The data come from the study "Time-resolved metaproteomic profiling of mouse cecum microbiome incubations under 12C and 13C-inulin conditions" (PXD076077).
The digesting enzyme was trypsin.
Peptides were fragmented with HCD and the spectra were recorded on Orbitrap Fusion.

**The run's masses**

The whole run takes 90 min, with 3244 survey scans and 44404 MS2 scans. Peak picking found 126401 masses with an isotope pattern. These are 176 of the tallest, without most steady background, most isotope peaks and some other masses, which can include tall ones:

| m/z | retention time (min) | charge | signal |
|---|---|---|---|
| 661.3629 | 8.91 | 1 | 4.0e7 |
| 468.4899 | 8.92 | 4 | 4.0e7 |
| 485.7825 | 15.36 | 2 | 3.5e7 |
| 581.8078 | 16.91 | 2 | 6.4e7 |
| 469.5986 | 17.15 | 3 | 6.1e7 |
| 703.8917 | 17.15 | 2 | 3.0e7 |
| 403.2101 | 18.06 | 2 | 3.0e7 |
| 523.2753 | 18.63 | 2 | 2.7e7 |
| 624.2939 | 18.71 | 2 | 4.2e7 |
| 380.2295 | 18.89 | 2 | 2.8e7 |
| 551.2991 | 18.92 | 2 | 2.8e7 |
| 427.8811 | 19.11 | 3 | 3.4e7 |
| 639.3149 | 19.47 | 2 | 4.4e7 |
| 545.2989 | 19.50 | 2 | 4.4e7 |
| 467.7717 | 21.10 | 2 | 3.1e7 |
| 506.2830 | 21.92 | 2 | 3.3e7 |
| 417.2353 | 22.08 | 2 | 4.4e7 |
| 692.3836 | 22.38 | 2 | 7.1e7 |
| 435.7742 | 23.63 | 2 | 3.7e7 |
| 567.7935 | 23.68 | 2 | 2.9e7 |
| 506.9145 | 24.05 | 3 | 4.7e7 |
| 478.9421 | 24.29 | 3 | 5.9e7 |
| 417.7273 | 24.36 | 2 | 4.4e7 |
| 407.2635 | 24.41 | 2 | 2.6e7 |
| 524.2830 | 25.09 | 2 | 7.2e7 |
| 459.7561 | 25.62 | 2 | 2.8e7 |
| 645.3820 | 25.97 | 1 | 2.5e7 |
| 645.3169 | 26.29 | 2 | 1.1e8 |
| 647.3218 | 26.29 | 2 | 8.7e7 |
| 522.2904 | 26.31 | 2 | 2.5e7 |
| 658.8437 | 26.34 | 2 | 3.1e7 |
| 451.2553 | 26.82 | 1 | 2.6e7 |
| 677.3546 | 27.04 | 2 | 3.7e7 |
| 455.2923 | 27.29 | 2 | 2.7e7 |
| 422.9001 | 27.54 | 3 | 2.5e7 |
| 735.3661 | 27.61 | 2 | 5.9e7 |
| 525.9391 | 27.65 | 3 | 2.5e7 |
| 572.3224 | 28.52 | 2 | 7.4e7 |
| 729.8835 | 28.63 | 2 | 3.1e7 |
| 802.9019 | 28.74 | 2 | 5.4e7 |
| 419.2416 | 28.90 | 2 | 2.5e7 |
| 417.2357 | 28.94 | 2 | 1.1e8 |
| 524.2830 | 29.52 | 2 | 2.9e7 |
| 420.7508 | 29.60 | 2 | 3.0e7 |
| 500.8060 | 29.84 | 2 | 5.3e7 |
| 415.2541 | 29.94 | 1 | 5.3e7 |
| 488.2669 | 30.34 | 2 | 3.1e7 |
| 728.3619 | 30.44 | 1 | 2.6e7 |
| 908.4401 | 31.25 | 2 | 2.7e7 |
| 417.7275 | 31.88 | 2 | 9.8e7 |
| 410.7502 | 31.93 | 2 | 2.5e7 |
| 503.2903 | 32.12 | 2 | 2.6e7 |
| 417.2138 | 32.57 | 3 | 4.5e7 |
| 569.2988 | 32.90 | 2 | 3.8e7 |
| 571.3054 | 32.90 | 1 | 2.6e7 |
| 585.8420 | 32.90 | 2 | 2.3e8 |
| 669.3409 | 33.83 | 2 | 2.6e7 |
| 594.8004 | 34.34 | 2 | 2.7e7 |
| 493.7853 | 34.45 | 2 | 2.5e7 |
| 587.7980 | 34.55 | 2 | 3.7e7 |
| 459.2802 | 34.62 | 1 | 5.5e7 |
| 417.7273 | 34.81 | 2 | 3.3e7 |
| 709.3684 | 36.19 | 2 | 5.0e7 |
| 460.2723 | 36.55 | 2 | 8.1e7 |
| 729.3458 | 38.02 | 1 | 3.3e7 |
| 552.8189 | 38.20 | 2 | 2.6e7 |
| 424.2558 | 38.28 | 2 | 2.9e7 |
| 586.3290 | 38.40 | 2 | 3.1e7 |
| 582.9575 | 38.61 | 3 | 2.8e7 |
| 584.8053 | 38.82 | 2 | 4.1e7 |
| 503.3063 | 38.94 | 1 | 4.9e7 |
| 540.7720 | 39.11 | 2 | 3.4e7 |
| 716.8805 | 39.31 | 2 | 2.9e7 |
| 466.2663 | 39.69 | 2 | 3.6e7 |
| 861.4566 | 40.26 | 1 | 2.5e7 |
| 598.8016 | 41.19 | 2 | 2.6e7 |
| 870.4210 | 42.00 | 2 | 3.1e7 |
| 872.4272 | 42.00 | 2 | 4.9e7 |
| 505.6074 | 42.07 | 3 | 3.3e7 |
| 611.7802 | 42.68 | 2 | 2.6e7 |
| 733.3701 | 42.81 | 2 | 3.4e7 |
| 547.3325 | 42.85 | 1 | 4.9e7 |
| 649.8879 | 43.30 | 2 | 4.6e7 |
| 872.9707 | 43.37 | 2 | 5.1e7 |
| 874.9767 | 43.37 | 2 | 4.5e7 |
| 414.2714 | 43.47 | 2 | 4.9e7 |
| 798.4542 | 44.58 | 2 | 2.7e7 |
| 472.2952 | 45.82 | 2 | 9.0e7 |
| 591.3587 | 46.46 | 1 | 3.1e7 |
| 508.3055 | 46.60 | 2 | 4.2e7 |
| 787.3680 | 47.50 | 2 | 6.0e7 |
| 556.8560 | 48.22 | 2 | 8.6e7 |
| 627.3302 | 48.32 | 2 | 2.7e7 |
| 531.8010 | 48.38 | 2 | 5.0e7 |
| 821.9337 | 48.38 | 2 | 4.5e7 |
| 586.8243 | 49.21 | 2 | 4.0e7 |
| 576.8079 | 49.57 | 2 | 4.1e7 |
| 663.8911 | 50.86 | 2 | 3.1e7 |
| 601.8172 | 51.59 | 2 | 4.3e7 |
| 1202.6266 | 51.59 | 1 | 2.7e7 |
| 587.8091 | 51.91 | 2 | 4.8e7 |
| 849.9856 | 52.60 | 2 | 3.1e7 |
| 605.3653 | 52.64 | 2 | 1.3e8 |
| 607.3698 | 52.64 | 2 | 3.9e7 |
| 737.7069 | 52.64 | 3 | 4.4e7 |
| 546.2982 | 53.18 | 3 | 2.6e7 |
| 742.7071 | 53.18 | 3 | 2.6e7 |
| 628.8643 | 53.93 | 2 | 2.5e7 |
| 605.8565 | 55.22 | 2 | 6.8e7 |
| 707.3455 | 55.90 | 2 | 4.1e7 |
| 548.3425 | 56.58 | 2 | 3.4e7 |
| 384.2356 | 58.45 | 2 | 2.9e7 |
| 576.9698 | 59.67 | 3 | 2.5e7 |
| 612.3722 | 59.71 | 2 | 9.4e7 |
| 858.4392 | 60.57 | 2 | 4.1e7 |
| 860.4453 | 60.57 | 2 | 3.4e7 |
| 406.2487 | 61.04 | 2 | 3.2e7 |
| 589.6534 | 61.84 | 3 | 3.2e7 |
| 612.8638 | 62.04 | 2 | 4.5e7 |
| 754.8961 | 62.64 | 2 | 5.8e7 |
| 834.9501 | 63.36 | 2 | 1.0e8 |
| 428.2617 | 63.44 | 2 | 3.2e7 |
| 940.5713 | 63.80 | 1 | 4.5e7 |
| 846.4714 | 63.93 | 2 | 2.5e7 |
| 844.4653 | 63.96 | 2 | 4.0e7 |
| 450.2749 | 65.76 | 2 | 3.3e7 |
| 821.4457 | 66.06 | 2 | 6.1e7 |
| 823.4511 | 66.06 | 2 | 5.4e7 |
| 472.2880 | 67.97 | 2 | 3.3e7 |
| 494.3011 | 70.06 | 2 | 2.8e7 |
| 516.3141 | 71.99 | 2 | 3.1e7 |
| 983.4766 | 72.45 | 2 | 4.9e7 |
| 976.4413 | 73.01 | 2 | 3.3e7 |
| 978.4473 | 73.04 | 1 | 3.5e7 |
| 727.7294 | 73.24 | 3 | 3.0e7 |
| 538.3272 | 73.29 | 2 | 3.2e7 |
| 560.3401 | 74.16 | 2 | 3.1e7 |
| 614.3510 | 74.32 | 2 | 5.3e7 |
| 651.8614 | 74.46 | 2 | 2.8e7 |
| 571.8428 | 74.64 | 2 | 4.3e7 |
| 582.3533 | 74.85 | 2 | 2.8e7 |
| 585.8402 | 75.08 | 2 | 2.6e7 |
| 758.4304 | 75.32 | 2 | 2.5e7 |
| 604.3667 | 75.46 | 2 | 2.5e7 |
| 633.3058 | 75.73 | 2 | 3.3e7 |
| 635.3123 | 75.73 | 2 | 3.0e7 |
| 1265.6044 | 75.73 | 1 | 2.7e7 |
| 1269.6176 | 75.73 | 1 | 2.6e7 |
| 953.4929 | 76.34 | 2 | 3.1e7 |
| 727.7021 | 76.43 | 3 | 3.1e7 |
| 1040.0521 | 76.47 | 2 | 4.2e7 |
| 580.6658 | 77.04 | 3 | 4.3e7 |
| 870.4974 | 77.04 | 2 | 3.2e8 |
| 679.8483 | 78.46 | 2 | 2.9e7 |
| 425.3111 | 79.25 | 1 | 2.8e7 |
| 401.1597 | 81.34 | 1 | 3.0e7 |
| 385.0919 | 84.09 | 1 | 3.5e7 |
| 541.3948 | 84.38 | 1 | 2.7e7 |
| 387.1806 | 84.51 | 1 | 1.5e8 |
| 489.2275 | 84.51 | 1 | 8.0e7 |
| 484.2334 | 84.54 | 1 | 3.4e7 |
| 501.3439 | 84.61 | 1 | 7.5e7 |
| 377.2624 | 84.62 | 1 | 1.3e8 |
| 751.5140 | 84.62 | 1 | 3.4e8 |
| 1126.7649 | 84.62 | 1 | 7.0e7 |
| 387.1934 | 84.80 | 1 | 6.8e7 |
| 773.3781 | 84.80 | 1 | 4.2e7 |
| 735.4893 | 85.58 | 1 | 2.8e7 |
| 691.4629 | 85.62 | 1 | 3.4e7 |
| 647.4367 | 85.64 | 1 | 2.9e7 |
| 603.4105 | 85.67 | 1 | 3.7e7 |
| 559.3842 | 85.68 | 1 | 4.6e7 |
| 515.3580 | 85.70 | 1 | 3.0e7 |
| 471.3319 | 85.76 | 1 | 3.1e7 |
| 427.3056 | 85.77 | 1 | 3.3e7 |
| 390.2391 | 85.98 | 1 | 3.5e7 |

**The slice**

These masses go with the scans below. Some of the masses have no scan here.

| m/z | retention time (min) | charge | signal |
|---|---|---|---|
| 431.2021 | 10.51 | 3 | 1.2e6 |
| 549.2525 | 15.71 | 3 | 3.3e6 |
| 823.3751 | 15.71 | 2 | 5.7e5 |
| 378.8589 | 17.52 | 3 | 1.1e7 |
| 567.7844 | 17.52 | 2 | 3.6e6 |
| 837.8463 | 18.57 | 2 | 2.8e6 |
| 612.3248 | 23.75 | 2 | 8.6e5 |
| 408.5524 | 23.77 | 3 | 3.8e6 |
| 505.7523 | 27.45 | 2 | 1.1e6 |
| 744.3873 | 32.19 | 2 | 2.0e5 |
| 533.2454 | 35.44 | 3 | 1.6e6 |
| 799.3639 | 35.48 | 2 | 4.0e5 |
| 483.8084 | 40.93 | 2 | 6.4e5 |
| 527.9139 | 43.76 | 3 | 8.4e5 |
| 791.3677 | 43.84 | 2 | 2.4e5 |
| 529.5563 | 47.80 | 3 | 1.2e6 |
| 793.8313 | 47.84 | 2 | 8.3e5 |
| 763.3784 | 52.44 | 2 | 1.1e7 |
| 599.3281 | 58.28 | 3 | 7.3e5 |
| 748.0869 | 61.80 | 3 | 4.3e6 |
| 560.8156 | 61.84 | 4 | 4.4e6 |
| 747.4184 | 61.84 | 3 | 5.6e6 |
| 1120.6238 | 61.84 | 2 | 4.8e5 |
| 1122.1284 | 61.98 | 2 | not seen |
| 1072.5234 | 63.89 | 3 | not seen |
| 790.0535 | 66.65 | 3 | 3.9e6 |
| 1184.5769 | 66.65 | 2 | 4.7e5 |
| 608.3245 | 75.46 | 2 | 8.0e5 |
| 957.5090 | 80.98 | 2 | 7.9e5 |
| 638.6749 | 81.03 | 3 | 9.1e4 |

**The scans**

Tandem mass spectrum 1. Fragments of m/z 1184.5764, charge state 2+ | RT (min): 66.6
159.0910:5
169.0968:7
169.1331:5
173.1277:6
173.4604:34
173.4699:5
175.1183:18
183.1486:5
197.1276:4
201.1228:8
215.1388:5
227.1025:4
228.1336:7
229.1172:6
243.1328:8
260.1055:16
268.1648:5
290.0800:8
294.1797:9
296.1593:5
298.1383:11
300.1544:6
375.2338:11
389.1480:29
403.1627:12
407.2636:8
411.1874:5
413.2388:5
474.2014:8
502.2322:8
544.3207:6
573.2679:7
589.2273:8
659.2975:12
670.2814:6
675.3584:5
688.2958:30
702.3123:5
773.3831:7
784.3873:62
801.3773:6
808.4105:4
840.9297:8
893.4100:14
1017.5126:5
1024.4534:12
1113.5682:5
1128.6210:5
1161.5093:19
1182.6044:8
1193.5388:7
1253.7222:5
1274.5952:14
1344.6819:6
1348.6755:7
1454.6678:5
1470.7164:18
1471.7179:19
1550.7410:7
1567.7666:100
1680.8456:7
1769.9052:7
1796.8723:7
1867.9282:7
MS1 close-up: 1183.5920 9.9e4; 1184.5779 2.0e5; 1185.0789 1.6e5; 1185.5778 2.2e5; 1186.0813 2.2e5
First choice: VC[Carbamidomethyl]ELADIPPVLHMGSC[Carbamidomethyl]VDISR
Certainty: 99%
Ions assigned: 1567.7666 -> y(14); 784.3873 -> y(14)++; 688.2958 -> b(6); 389.1480 -> b(3); 1471.7179 -> y(13) isotope; 1161.5093 -> y(10); 1470.7164 -> y(13); 175.1183 -> y(1); 260.1055 -> b(2); 1274.5952 -> y(11); 893.4100 -> y(8); 403.1627 -> internal C[Carbamidomethyl]EL; 1024.4534 -> y(9); 375.2338 -> y(3); 294.1797 -> internal PPV; 243.1328 -> internal EL; 290.0800 -> internal C[Carbamidomethyl]E; 474.2014 -> internal C[Carbamidomethyl]ELA; 201.1228 -> internal IS; 840.9297 -> y(15)++; 407.2636 -> internal IPPV; 502.2322 -> b(4); 573.2679 -> b(5); 1680.8456 -> y(15); 1550.7410 -> y(14)-NH3; 773.3831 -> a(7); 670.2814 -> b(6)-H2O; 544.3207 -> internal PPVLH; 300.1544 -> internal LAD; 229.1172 -> internal DI; 1344.6819 -> b(12); 801.3773 -> b(7); 173.1277 -> internal IS-CO; 215.1388 -> internal EL-CO; 169.1331 -> internal PV-CO; 675.3584 -> internal PPVLHM; 413.2388 -> internal LADI; 197.1276 -> internal PV

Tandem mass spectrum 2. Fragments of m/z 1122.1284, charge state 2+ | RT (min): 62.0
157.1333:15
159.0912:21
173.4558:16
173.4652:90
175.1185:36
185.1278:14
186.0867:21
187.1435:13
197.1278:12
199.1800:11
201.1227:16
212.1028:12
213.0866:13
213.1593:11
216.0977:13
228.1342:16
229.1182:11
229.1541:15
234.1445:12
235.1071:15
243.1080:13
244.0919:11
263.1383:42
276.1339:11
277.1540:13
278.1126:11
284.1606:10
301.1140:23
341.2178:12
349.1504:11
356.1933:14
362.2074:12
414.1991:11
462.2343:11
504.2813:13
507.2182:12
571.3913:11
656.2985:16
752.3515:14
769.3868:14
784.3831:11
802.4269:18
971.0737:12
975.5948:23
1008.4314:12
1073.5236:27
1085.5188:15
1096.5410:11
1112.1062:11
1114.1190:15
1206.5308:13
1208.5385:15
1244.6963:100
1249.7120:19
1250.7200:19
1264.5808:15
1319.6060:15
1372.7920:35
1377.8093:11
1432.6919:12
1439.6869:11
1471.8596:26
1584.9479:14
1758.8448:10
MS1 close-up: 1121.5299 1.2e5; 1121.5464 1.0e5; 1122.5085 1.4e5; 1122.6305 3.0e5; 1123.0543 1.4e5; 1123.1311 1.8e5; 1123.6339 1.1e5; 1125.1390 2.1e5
First choice: NADLNQLVKPGDKFEALVLR at M+3
Certainty: 99%
Ions assigned: 1244.6963 -> y(11); 175.1185 -> y(1); 1372.7920 -> y(12); 1471.8596 -> y(13); 975.5948 -> y(8); 301.1140 -> b(3); 186.0867 -> b(2); 656.2985 -> b(6); 769.3868 -> b(7); 356.1933 -> internal LNQ; 1584.9479 -> y(14); 752.3515 -> b(7)-NH3; 341.2178 -> internal QLV; 571.3913 -> y(5); 414.1991 -> b(4); 1112.1062 -> parent-NH3++

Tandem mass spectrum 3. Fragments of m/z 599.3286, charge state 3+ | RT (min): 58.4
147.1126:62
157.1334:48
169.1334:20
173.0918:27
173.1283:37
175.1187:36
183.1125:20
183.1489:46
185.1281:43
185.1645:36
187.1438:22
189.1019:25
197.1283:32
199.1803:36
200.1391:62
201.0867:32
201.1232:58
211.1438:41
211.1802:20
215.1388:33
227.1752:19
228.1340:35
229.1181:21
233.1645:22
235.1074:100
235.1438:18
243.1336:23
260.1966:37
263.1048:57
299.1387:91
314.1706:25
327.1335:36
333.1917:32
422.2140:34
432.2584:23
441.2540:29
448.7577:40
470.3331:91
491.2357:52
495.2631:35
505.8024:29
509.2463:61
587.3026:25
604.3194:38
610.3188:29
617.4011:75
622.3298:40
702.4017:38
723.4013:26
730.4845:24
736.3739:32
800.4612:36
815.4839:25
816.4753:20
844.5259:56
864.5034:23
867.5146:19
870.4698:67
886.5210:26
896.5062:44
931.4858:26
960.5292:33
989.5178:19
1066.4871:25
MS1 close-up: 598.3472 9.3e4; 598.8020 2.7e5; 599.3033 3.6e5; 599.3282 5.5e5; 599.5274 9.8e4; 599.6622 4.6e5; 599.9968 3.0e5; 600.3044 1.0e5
First choice: HGNLSINSENIFPIIK
Certainty: 99%
Ions assigned: 470.3331 -> y(4); 617.4011 -> y(5); 147.1126 -> y(1); 509.2463 -> b(5); 844.5259 -> y(7); 491.2357 -> b(5)-H2O; 622.3298 -> b(6); 604.3194 -> b(6)-H2O; 260.1966 -> y(2); 422.2140 -> b(4); 736.3739 -> b(7); 1066.4871 -> b(10); 730.4845 -> y(6); 187.1438 -> y(3)++

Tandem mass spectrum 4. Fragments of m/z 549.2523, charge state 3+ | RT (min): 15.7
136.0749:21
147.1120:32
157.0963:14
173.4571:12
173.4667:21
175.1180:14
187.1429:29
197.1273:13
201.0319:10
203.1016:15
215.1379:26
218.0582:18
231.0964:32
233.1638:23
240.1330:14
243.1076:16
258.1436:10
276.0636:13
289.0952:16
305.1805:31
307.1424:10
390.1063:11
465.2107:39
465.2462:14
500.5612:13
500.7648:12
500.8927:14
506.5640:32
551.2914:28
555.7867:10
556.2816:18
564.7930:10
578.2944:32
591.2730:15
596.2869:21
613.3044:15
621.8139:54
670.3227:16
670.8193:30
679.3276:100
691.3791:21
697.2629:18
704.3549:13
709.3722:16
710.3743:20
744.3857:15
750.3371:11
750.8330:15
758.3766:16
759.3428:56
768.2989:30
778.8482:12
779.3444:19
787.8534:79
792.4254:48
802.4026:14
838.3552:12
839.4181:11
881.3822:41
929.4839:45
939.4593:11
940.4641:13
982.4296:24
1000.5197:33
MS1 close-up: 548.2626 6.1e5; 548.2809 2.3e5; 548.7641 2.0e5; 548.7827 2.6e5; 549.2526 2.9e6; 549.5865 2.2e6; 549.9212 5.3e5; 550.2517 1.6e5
First choice: AGC[Carbamidomethyl]DNQAHTLLC[Carbamidomethyl]GTK
Certainty: 99%
Ions assigned: 679.3276 -> y(12)++; 787.8534 -> y(14)++; 759.3428 -> y(13)++; 621.8139 -> y(11)++; 792.4254 -> y(7); 929.4839 -> y(8); 465.2107 -> y(4); 1000.5197 -> y(9); 506.5640 -> y(13)+++; 578.2944 -> y(5); 147.1120 -> y(1); 305.1805 -> y(3); 670.8193 -> y(12)-NH3++; 187.1429 -> internal TL-CO; 215.1379 -> internal TL; 691.3791 -> y(6); 779.3444 -> y(14)-NH3++; 218.0582 -> internal GC[Carbamidomethyl]; 556.2816 -> y(10)-NH3++; 289.0952 -> b(3); 243.1076 -> internal NQ; 670.3227 -> y(12)-H2O++; 591.2730 -> b(11)++; 613.3044 -> y(11)-NH3++; 750.8330 -> y(13)-NH3++; 465.2462 -> y(8)++; 197.1273 -> internal TL-H2O; 276.0636 -> internal C[Carbamidomethyl]D; 500.7648 -> y(9)++; 778.8482 -> y(14)-H2O++; 390.1063 -> internal C[Carbamidomethyl]DN; 750.3371 -> y(13)-H2O++; 564.7930 -> y(10)++; 555.7867 -> y(10)-H2O++

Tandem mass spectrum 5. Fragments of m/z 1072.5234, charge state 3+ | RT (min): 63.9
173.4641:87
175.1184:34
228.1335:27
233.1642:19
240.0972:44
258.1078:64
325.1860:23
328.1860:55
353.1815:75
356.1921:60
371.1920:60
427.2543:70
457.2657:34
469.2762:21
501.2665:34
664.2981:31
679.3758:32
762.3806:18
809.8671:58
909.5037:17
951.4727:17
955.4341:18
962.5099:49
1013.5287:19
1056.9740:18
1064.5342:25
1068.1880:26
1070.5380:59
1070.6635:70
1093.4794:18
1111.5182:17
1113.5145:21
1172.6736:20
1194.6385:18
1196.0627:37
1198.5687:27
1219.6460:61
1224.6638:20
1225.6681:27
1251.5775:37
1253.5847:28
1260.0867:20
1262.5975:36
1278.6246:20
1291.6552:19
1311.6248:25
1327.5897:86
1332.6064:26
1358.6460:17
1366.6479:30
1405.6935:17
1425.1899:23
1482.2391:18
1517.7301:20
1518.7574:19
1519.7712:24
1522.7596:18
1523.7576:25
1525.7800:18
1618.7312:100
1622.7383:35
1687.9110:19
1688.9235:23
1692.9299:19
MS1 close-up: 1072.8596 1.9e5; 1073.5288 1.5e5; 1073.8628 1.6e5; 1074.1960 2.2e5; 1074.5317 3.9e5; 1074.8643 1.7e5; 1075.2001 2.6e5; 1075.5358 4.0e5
First choice: EQLLNVQGLILSGGHDVDPHNYGEEPEQK
Certainty: 90%
Ions assigned: 1327.5897 -> y(11); 353.1815 -> b(3)-H2O; 258.1078 -> b(2); 371.1920 -> b(3); 240.0972 -> b(2)-H2O; 1251.5775 -> y(23)-NH3++; 1196.0627 -> y(22)++; 501.2665 -> y(4); 679.3758 -> b(6)-H2O; 664.2981 -> y(11)++; 1366.6479 -> y(25)++; 469.2762 -> internal QLLN; 1260.0867 -> y(23)++; 1093.4794 -> y(9)

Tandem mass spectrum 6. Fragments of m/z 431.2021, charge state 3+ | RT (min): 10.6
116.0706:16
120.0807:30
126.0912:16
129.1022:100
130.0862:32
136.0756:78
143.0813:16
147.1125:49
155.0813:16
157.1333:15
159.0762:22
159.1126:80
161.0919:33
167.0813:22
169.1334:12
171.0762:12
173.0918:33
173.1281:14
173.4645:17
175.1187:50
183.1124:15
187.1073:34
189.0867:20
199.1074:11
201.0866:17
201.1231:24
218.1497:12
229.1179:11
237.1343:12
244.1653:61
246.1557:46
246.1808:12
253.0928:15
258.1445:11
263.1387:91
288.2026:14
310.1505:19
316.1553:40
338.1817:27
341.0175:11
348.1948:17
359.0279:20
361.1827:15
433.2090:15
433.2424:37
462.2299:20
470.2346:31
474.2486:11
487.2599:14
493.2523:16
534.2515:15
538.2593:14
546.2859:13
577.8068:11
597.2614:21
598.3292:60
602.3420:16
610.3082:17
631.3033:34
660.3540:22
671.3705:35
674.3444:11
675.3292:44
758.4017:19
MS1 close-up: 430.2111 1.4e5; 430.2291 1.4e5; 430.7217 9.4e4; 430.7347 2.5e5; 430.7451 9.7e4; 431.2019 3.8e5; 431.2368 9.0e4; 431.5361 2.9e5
First choice: TAHVEYETDAR
Certainty: 99%
Ions assigned: 136.0756 -> imm(Y); 175.1187 -> y(1); 246.1557 -> y(2); 173.0918 -> b(2); 462.2299 -> y(4); 310.1505 -> b(3); 155.0813 -> b(2)-H2O; 361.1827 -> y(3); 538.2593 -> b(5)

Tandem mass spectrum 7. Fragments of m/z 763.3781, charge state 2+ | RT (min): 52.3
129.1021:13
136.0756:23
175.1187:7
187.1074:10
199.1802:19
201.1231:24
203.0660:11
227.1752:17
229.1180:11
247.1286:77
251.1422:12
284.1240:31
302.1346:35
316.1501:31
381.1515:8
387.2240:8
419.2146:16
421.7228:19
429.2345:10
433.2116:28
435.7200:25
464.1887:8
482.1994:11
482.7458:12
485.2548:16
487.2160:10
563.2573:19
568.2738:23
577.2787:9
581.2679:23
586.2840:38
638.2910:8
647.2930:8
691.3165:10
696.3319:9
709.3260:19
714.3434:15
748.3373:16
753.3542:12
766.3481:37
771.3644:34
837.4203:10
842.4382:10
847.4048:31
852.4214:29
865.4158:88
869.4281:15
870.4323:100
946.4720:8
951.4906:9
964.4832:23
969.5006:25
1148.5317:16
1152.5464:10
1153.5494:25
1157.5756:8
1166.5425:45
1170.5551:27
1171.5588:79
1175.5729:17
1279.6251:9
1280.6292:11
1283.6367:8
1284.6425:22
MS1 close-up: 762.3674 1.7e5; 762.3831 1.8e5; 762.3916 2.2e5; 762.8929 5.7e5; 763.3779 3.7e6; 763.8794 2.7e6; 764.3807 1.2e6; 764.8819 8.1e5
First choice: EGGHTVGAGVVSDILD
Certainty: 99%
Ions assigned: 865.4158 -> b(10); 247.1286 -> y(2); 1166.5425 -> b(13); 766.3481 -> b(9); 302.1346 -> internal VSD; 284.1240 -> internal VSD-H2O; 316.1501 -> internal SDI; 847.4048 -> b(10)-H2O; 433.2116 -> b(10)++; 964.4832 -> b(11); 581.2679 -> b(6); 709.3260 -> b(8); 563.2573 -> b(6)-H2O; 1148.5317 -> b(13)-H2O; 748.3373 -> b(9)-H2O; 482.7458 -> b(11)++; 482.1994 -> b(5); 1280.6292 -> b(14) isotope; 229.1180 -> y(2)-H2O; 691.3165 -> b(8)-H2O; 837.4203 -> a(10); 429.2345 -> internal SDIL; 1279.6251 -> b(14); 464.1887 -> b(5)-H2O; 381.1515 -> b(4); 638.2910 -> b(7); 946.4720 -> b(11)-H2O

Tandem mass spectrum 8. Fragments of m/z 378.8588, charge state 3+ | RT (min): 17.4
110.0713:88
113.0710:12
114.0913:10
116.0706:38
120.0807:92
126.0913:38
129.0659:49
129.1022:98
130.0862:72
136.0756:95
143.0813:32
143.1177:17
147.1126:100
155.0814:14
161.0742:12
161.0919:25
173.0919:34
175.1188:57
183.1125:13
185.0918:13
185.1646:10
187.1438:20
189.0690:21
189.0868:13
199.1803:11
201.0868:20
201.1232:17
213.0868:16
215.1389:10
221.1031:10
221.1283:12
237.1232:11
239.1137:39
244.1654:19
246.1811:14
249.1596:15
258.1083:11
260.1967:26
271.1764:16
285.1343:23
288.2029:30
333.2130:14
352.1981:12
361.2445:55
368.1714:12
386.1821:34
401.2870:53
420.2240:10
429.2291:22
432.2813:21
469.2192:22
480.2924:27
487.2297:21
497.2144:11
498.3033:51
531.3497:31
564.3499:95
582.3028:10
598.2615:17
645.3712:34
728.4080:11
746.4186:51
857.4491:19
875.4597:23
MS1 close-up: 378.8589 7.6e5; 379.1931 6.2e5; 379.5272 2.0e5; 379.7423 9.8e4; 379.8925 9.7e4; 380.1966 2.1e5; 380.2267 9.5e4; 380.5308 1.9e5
First choice: MGAETFHTLK
Certainty: 99%
Ions assigned: 147.1126 -> y(1); 129.1022 -> y(1)-H2O; 120.0807 -> imm(F); 110.0713 -> imm(H); 130.0862 -> y(1)-NH3; 361.2445 -> y(3); 498.3033 -> y(4); 746.4186 -> y(6); 645.3712 -> y(5); 386.1821 -> internal TFH; 480.2924 -> y(4)-H2O; 260.1967 -> y(2); 875.4597 -> y(7); 429.2291 -> y(7)-H2O++; 487.2297 -> internal TFHT; 189.0690 -> b(2); 857.4491 -> y(7)-H2O; 368.1714 -> internal TFH-H2O; 161.0742 -> a(2); 352.1981 -> internal HTL; 728.4080 -> y(6)-H2O; 258.1083 -> internal GAE

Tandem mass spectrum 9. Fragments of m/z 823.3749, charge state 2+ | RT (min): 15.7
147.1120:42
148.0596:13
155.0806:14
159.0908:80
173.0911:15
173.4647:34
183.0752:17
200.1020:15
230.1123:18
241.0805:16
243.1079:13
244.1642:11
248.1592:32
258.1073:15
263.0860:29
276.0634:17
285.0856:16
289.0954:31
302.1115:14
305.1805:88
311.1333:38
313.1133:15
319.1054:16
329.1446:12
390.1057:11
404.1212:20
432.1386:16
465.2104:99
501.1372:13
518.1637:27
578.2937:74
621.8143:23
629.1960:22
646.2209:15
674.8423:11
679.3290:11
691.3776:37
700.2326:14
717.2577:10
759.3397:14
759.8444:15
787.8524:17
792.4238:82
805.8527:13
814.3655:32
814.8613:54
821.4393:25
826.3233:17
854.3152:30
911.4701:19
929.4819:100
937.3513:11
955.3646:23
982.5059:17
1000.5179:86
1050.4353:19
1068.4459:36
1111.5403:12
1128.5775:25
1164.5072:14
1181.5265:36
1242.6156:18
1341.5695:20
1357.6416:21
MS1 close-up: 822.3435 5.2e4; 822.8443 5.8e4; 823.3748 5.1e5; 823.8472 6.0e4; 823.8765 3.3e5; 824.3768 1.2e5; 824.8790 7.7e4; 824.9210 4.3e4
Same neutral mass as scan 4, in a different charge state and at about the same time. The peaks in common include that scan's y(6), y(7), y(8), y(9), y(11)++, y(12)++, y(13)++ and y(14)++.
First choice: AGC[Carbamidomethyl]DNQAHTLLC[Carbamidomethyl]GTK
Certainty: 99%
Ions assigned: 929.4819 -> y(8); 465.2104 -> y(4); 305.1805 -> y(3); 1000.5179 -> y(9); 792.4238 -> y(7); 578.2937 -> y(5); 814.8613 -> parent-NH3++; 147.1120 -> y(1); 691.3776 -> y(6); 1181.5265 -> b(11); 1068.4459 -> b(10); 248.1592 -> y(2); 814.3655 -> parent-H2O++; 289.0954 -> b(3); 854.3152 -> b(8); 518.1637 -> b(5); 1128.5775 -> y(10); 621.8143 -> y(11)++; 955.3646 -> b(9); 629.1960 -> b(6)-NH3; 1357.6416 -> y(12); 404.1212 -> b(4); 1341.5695 -> b(12); 911.4701 -> y(8)-H2O; 1050.4353 -> b(10)-H2O; 1242.6156 -> y(11); 276.0634 -> internal C[Carbamidomethyl]D; 787.8524 -> y(14)++; 982.5059 -> y(9)-H2O; 826.3233 -> a(8); 319.1054 -> internal C[Carbamidomethyl]GT; 759.8444 -> y(13)++ isotope; 646.2209 -> b(6); 200.1020 -> internal QA; 1164.5072 -> b(11)-NH3; 700.2326 -> b(7)-NH3; 759.3397 -> y(13)++; 243.1079 -> internal NQ; 501.1372 -> b(5)-NH3; 1111.5403 -> y(10)-NH3; 390.1057 -> internal C[Carbamidomethyl]DN; 679.3290 -> y(12)++; 937.3513 -> b(9)-H2O; 717.2577 -> b(7)

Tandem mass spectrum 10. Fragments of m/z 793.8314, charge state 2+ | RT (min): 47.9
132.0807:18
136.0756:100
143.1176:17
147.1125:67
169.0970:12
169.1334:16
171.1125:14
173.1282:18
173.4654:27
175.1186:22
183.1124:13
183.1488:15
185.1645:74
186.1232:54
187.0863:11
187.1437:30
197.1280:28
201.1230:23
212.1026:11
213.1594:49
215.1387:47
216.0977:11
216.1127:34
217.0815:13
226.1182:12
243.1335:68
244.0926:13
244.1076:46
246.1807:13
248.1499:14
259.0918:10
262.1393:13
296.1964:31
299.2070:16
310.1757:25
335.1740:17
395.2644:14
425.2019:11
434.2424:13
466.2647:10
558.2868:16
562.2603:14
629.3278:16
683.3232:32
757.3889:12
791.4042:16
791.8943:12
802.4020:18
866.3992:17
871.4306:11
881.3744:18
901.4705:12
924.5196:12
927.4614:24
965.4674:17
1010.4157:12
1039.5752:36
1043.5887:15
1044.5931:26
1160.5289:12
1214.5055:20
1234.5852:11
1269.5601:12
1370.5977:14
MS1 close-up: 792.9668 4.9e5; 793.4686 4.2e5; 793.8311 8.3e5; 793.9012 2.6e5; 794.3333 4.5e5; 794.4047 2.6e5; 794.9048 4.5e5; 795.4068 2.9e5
First choice: GWEGFEFGDHYDK
Certainty: 98%
Ions assigned: 136.0756 -> imm(Y); 147.1125 -> y(1); 244.1076 -> b(2); 216.1127 -> a(2); 1214.5055 -> y(10); 881.3744 -> y(7); 562.2603 -> y(4); 262.1393 -> y(2); 1010.4157 -> y(8); 425.2019 -> y(3)

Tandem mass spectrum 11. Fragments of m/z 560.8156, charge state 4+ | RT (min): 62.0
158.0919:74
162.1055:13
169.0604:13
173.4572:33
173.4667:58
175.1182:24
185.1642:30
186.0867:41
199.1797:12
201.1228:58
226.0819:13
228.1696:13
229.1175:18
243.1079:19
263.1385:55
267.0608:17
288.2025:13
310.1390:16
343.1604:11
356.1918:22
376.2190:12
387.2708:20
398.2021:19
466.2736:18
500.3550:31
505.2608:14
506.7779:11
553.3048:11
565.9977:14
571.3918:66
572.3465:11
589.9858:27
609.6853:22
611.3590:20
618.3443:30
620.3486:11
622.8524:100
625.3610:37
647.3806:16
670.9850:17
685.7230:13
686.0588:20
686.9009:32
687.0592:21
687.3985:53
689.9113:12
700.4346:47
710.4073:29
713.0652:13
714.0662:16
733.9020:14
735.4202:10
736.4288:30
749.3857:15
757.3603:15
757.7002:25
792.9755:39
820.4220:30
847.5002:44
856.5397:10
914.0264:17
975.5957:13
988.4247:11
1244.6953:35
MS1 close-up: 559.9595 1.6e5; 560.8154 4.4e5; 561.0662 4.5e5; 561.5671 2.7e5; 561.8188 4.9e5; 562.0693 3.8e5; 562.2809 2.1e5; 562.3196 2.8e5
First choice: NADLNQLVKPGDKFEALVLR
Certainty: 99%
Ions assigned: 622.8524 -> y(11)++; 158.0919 -> a(2); 571.3918 -> y(5); 201.1228 -> internal DL-CO; 687.3985 -> y(12)++ isotope; 700.4346 -> y(6); 847.5002 -> y(7); 186.0867 -> b(2); 792.9755 -> y(14)++; 1244.6953 -> y(11); 686.9009 -> y(12)++; 500.3550 -> y(4); 736.4288 -> y(13)++; 175.1182 -> y(1); 356.1918 -> internal LNQ; 609.6853 -> y(16)+++; 686.0588 -> y(18)+++ isotope; 387.2708 -> y(3); 243.1079 -> internal NQ; 398.2021 -> internal KPGD; 229.1175 -> internal DL; 914.0264 -> y(16)++; 647.3806 -> y(17)+++; 288.2025 -> y(2); 685.7230 -> y(18)+++; 169.0604 -> b(2)-NH3; 228.1696 -> internal VK; 975.5957 -> y(8); 343.1604 -> internal DLN

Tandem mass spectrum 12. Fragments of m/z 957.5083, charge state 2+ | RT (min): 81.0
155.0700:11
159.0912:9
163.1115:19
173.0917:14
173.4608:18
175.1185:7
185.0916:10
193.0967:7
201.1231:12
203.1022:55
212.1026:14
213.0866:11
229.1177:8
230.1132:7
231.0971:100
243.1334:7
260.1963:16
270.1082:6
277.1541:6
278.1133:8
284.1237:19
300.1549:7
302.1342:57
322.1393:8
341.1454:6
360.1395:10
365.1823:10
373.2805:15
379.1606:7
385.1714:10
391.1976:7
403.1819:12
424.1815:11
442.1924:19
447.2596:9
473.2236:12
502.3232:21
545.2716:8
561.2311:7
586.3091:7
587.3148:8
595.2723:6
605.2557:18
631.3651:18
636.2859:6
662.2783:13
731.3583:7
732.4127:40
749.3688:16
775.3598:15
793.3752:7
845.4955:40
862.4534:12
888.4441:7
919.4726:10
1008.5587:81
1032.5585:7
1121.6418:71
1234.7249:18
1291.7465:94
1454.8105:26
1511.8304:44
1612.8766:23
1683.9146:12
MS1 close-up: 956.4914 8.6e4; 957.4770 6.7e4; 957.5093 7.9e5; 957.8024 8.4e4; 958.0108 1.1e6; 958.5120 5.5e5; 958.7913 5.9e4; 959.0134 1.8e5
First choice: TEATGYGLLYLTNALWK
Certainty: 98%
Ions assigned: 231.0971 -> b(2); 1291.7465 -> y(11); 1008.5587 -> y(8); 1121.6418 -> y(9); 302.1342 -> b(3); 203.1022 -> a(2); 1511.8304 -> y(13); 845.4955 -> y(7); 732.4127 -> y(6); 1454.8105 -> y(12); 1612.8766 -> y(14); 284.1237 -> b(3)-H2O; 442.1924 -> b(5)-H2O; 605.2557 -> b(6)-H2O; 1234.7249 -> y(10); 631.3651 -> y(5); 775.3598 -> b(8)-H2O; 212.1026 -> internal ATG-H2O; 173.0917 -> internal AT; 662.2783 -> b(7)-H2O; 1683.9146 -> y(15); 403.1819 -> b(4); 213.0866 -> b(2)-H2O; 385.1714 -> b(4)-H2O; 447.2596 -> internal YGLL; 159.0912 -> imm(W); 278.1133 -> internal GYG; 322.1393 -> internal TGY; 391.1976 -> internal GYGL; 230.1132 -> internal ATG; 379.1606 -> internal TGYG; 888.4441 -> b(9)-H2O; 793.3752 -> b(8); 277.1541 -> internal LY

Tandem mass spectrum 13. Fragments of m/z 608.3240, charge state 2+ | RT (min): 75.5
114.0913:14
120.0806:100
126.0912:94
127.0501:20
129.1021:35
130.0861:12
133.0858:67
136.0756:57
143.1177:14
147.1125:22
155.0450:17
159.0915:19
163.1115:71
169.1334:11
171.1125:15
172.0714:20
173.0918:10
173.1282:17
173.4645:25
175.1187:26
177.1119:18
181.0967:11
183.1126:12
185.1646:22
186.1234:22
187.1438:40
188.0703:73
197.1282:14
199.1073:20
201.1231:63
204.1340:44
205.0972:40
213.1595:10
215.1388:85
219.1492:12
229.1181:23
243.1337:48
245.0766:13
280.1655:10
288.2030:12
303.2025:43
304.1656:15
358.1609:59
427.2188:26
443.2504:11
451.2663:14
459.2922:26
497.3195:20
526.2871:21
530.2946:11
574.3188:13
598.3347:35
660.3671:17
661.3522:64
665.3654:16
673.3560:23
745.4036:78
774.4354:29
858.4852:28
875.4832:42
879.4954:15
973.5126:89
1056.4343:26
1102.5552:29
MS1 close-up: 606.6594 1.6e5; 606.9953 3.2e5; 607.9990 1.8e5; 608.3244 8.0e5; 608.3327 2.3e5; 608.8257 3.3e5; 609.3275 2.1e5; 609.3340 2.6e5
First choice: IEDLFFYIR
Certainty: 99%
Ions assigned: 120.0806 -> imm(F); 973.5126 -> y(7); 215.1388 -> a(2); 745.4036 -> y(5); 358.1609 -> b(3); 136.0756 -> imm(Y); 243.1337 -> b(2); 598.3347 -> y(4); 1102.5552 -> y(8); 858.4852 -> y(6); 175.1187 -> y(1); 451.2663 -> y(3); 288.2030 -> y(2)

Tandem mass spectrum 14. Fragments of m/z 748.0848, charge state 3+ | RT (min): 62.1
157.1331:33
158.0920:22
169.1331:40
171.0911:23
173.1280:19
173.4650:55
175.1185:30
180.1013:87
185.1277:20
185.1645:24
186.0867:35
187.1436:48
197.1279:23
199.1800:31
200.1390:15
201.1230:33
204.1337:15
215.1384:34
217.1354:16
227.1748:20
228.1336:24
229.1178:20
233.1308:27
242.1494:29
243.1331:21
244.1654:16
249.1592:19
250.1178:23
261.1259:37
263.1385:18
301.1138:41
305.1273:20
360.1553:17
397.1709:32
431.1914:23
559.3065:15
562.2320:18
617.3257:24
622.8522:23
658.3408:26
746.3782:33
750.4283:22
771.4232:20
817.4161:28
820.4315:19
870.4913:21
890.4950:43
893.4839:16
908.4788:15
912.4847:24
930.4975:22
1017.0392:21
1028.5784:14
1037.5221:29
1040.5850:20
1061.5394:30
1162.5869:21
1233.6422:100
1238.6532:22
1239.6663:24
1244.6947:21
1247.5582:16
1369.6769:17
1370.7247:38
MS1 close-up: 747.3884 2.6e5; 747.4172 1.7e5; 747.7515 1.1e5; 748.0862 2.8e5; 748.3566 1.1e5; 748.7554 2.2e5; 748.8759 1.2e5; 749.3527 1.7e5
First choice: NADLNQLVKPGDKFEALVLR at M+2
Certainty: 30%
Other possibilities: NADLN[Deamidated]QLVKPGDKFEALVLR at M+1 (confidence 5%)
Ions assigned, assuming the first: 301.1138 -> b(3); 186.0867 -> b(2); 397.1709 -> b(4)-NH3; 175.1185 -> y(1); 622.8522 -> y(11)++; 158.0920 -> a(2); 1244.6947 -> y(11)

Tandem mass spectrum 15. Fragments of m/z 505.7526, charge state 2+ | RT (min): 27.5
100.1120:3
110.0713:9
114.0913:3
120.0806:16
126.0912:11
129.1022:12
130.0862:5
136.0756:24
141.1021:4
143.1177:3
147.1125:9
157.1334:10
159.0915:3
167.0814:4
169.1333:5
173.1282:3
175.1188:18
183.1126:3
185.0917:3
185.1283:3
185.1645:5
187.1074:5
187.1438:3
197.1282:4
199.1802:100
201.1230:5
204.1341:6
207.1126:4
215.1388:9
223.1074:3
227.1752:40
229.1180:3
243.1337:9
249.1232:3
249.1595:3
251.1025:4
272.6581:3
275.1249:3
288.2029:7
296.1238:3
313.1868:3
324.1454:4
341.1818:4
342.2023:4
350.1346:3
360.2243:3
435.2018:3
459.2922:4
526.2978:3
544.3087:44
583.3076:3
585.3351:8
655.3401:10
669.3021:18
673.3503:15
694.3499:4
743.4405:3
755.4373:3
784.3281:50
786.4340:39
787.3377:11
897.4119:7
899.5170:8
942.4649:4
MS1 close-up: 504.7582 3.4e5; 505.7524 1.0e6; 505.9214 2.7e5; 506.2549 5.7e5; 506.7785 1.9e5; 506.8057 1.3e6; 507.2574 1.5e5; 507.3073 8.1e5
First choice: LIDYAMER
Certainty: 60%
Ions assigned: 199.1802 -> a(2); 784.3281 -> y(6); 227.1752 -> b(2); 136.0756 -> imm(Y); 669.3021 -> y(5); 175.1188 -> y(1); 897.4119 -> y(7); 201.1230 -> internal ID-CO; 342.2023 -> b(3); 229.1180 -> internal ID; 435.2018 -> y(3); 350.1346 -> internal DYA

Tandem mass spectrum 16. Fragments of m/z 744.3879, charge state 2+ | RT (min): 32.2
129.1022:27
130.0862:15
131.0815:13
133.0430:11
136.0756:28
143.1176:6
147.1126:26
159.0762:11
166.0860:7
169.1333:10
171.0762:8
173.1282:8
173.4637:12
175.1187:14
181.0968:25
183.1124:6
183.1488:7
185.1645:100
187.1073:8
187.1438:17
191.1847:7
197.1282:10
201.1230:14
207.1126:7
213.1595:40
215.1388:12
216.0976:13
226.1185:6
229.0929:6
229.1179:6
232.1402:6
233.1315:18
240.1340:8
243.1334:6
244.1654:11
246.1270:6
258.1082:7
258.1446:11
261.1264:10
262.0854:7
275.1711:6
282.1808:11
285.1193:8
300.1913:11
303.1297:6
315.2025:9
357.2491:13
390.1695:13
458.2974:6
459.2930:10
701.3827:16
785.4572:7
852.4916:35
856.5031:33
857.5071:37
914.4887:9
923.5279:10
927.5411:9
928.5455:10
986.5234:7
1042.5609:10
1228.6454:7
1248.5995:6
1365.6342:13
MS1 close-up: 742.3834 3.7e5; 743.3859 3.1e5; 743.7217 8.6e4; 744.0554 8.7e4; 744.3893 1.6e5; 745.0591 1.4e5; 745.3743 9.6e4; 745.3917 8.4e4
First choice: ITC[Carbamidomethyl]AGEANAAILAGR
Certainty: 90%
Ions assigned: 857.5071 -> y(9) isotope; 856.5031 -> y(9); 187.1438 -> a(2); 175.1187 -> y(1); 215.1388 -> b(2); 133.0430 -> imm(C(cam)); 1042.5609 -> y(11); 197.1282 -> b(2)-H2O; 785.4572 -> y(8); 232.1402 -> y(2)

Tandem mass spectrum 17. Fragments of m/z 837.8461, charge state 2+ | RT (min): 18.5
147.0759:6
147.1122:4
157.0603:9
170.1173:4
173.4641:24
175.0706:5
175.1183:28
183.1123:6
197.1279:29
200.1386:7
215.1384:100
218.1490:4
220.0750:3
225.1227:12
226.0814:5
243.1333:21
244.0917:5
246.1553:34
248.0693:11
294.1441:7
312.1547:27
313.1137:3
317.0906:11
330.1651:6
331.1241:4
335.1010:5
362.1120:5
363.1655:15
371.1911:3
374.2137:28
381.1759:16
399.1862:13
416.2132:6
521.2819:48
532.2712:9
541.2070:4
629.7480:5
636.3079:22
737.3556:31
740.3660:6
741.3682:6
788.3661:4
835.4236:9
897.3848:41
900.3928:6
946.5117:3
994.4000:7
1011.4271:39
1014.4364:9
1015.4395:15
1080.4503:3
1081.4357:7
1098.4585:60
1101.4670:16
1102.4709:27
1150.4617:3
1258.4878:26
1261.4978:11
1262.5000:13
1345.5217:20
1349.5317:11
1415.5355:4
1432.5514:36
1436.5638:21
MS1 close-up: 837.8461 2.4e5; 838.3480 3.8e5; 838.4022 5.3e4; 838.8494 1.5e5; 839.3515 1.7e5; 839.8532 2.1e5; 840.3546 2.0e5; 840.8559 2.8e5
First choice: EISSC[Carbamidomethyl]SNC[Carbamidomethyl]TDFQAR
Certainty: 99%
Ions assigned: 215.1384 -> a(2); 1098.4585 -> y(9); 521.2819 -> y(4); 897.3848 -> y(7); 1011.4271 -> y(8); 1432.5514 -> y(12); 246.1553 -> y(2); 737.3556 -> y(6); 374.2137 -> y(3); 175.1183 -> y(1); 312.1547 -> b(3)-H2O; 1258.4878 -> y(10); 636.3079 -> y(5); 243.1333 -> b(2); 1345.5217 -> y(11); 399.1862 -> b(4)-H2O; 225.1227 -> b(2)-H2O; 317.0906 -> internal SSC[Carbamidomethyl]-H2O; 248.0693 -> internal SC[Carbamidomethyl]; 157.0603 -> internal SS-H2O; 994.4000 -> y(8)-NH3; 1081.4357 -> y(9)-NH3; 330.1651 -> b(3); 147.0759 -> internal SS-CO; 175.0706 -> internal SS; 362.1120 -> internal C[Carbamidomethyl]SN; 335.1010 -> internal SSC[Carbamidomethyl]; 629.7480 -> y(10)++; 1415.5355 -> y(12)-NH3; 220.0750 -> internal SC[Carbamidomethyl]-CO; 1080.4503 -> y(9)-H2O

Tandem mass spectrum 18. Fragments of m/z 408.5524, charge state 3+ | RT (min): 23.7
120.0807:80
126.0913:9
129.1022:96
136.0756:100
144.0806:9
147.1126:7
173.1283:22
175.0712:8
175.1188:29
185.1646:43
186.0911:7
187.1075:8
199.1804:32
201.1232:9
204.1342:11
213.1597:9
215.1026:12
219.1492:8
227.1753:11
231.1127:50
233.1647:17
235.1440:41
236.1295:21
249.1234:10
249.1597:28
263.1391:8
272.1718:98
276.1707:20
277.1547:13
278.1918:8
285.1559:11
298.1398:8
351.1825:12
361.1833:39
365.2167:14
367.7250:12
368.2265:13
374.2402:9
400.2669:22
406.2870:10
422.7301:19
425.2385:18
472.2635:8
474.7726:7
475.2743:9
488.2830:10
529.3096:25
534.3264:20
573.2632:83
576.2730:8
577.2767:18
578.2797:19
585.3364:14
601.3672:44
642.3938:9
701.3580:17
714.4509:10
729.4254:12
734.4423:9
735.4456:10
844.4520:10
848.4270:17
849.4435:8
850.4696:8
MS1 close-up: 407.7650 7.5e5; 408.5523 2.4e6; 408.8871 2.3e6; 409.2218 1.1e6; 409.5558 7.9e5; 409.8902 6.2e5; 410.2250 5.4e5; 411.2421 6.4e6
First choice: VYLFKPDGER
Certainty: 99%
Ions assigned: 136.0756 -> imm(Y); 573.2632 -> y(5); 120.0807 -> imm(F); 235.1440 -> a(2); 361.1833 -> y(3); 175.1188 -> y(1); 848.4270 -> y(7); 701.3580 -> y(6); 351.1825 -> y(6)++; 263.1391 -> b(2)

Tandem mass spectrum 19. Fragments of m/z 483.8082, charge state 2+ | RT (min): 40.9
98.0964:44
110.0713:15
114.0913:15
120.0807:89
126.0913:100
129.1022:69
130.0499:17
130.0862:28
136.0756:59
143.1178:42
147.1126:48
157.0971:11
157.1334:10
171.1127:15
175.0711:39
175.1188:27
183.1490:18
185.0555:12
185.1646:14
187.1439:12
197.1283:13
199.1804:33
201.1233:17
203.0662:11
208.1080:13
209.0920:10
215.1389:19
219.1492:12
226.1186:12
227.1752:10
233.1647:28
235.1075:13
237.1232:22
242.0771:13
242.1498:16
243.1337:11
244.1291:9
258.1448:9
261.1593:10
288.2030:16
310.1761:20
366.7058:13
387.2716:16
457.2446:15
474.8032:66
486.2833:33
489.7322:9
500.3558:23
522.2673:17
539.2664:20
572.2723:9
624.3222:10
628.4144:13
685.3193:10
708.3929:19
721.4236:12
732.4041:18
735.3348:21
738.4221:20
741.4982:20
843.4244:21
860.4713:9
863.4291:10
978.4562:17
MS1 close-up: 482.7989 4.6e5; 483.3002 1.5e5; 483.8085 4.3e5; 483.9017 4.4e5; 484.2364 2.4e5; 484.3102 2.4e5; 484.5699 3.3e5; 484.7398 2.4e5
First choice: QPLQLVLR
Certainty: 35%
Other possibilities: QPLQIVLR (confidence 30%); QPLQLVIR (confidence 30%)
Ions assigned, assuming the first: 474.8032 -> parent-H2O++; 175.1188 -> y(1); 500.3558 -> y(4); 741.4982 -> y(6); 288.2030 -> y(2); 387.2716 -> y(3); 208.1080 -> b(2)-H2O; 628.4144 -> y(5); 226.1186 -> b(2); 209.0920 -> b(2)-NH3

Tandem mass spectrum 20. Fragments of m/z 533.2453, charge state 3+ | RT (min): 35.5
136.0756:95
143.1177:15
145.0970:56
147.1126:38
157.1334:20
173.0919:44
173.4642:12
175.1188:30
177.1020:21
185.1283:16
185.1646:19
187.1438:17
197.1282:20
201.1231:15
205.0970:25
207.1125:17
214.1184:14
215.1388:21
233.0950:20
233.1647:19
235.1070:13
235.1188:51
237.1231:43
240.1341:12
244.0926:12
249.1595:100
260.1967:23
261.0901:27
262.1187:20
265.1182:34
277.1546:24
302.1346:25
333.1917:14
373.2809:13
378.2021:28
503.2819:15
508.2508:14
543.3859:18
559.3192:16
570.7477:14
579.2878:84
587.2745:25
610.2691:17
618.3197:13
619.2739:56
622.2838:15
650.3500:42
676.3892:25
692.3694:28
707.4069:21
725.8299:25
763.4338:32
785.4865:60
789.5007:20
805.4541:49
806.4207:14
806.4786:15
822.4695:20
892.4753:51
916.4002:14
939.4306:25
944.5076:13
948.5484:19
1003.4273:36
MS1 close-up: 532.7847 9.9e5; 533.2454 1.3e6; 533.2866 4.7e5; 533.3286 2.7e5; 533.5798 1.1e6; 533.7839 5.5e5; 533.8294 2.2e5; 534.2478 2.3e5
First choice: FGGVPHSGFGM[Oxidation]GFER
Certainty: 99%
Ions assigned: 619.2739 -> y(11)++; 1003.4273 -> y(9); 175.1188 -> y(1); 939.4306 -> y(9)-CH4SO; 205.0970 -> b(2); 587.2745 -> y(11)-CH4SO++; 725.8299 -> y(14)++; 177.1020 -> a(2); 262.1187 -> b(3); 610.2691 -> y(11)-H2O++; 916.4002 -> y(8); 508.2508 -> y(4); 570.7477 -> y(10)++

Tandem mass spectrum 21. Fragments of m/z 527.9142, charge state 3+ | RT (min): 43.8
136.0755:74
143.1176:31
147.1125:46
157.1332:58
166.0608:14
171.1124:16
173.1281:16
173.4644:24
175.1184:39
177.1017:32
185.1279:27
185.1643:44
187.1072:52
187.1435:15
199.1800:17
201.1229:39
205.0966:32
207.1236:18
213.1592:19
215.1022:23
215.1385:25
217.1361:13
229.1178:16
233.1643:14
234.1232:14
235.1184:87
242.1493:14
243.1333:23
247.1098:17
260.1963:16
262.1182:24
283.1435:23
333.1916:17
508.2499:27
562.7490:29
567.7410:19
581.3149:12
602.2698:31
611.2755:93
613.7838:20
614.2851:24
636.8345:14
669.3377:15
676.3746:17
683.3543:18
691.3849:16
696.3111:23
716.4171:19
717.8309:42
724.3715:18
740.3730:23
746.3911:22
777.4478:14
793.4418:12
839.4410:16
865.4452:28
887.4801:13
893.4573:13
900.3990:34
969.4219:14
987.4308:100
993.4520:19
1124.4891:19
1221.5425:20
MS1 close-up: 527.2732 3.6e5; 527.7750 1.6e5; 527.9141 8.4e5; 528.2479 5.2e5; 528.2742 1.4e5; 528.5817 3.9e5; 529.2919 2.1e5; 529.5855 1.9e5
Against scan 20, the neutral mass is about 15.99 Da lighter. The peaks in common include scan 20's b(2), b(3), y(1) and y(4). Moved by the same mass, divided by the ion's charge: that scan's y(8) to 900.3990, y(9) to 987.4308, y(10)++ to 562.7490, y(11)++ to 611.2755, y(14)++ to 717.8309.
First choice: FGGVPHSGFGMGFER
Certainty: 99%
Ions assigned: 987.4308 -> y(9); 611.2755 -> y(11)++; 717.8309 -> y(14)++; 175.1184 -> y(1); 900.3990 -> y(8); 205.0966 -> b(2); 177.1017 -> a(2); 602.2698 -> y(11)-H2O++; 562.7490 -> y(10)++; 508.2499 -> y(4); 262.1182 -> b(3); 696.3111 -> y(6); 1221.5425 -> y(11); 1124.4891 -> y(10); 234.1232 -> a(3); 969.4219 -> y(9)-H2O

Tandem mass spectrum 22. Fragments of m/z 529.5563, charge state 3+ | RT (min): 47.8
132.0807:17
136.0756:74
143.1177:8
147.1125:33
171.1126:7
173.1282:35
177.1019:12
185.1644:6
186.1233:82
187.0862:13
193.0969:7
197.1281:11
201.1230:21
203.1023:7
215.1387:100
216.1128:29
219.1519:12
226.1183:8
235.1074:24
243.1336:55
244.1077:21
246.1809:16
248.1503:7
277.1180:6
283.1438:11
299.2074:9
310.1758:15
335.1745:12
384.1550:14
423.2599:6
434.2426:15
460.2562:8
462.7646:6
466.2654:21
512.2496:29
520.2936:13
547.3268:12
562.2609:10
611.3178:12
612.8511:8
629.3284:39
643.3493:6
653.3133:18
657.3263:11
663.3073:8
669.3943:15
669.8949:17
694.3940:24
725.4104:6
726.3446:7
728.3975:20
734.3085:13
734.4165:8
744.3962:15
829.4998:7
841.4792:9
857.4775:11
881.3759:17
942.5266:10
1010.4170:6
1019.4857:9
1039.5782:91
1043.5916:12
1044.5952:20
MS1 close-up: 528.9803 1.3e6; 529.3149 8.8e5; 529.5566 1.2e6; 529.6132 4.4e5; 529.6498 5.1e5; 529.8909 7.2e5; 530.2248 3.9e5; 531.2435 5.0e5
The same neutral mass as scan 10, at another charge and at about the same time. Shared peaks include scan 10's b(2), y(1), y(4), y(7) and y(8).
First choice: GWEGFEFGDHYDK
Certainty: 98%
Ions assigned: 136.0756 -> imm(Y); 147.1125 -> y(1); 216.1128 -> a(2); 244.1077 -> b(2); 881.3759 -> y(7); 734.3085 -> y(6); 562.2609 -> y(4); 1010.4170 -> y(8)

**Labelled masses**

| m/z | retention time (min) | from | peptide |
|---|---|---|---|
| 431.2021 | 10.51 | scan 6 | TAHVEYETDAR |
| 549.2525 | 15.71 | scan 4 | AGC[Carbamidomethyl]DNQAHTLLC[Carbamidomethyl]GTK |
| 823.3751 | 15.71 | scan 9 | AGC[Carbamidomethyl]DNQAHTLLC[Carbamidomethyl]GTK |
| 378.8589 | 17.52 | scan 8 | MGAETFHTLK |
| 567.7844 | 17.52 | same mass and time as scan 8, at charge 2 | MGAETFHTLK |
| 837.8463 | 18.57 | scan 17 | EISSC[Carbamidomethyl]SNC[Carbamidomethyl]TDFQAR |
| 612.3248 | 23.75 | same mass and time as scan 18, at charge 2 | VYLFKPDGER |
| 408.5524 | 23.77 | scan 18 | VYLFKPDGER |
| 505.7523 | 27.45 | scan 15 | LIDYAMER (uncertain) |
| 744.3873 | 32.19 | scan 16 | ITC[Carbamidomethyl]AGEANAAILAGR |
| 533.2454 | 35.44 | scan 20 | FGGVPHSGFGM[Oxidation]GFER |
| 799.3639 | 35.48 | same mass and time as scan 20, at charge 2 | FGGVPHSGFGM[Oxidation]GFER |
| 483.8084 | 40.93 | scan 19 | QPLQLVLR (I or L uncertain) |
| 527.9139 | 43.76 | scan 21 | FGGVPHSGFGMGFER |
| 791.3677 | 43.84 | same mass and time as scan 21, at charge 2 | FGGVPHSGFGMGFER |
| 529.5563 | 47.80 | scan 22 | GWEGFEFGDHYDK |
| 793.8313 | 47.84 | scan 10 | GWEGFEFGDHYDK |
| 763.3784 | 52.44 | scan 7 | EGGHTVGAGVVSDILD |
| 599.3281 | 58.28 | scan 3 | HGNLSINSENIFPIIK |
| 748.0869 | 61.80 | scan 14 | NADLNQLVKPGDKFEALVLR at M+2 (only a guess) |
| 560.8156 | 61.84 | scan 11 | NADLNQLVKPGDKFEALVLR |
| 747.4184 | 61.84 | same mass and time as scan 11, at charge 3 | NADLNQLVKPGDKFEALVLR |
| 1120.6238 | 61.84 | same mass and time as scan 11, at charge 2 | NADLNQLVKPGDKFEALVLR |
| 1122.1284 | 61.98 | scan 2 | NADLNQLVKPGDKFEALVLR at M+3 |
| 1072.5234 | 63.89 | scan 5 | EQLLNVQGLILSGGHDVDPHNYGEEPEQK |
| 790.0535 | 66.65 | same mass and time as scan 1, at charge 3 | VC[Carbamidomethyl]ELADIPPVLHMGSC[Carbamidomethyl]VDISR |
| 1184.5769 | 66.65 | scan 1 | VC[Carbamidomethyl]ELADIPPVLHMGSC[Carbamidomethyl]VDISR |
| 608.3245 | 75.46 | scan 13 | IEDLFFYIR |
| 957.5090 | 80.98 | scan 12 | TEATGYGLLYLTNALWK |
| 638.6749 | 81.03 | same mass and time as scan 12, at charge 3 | TEATGYGLLYLTNALWK |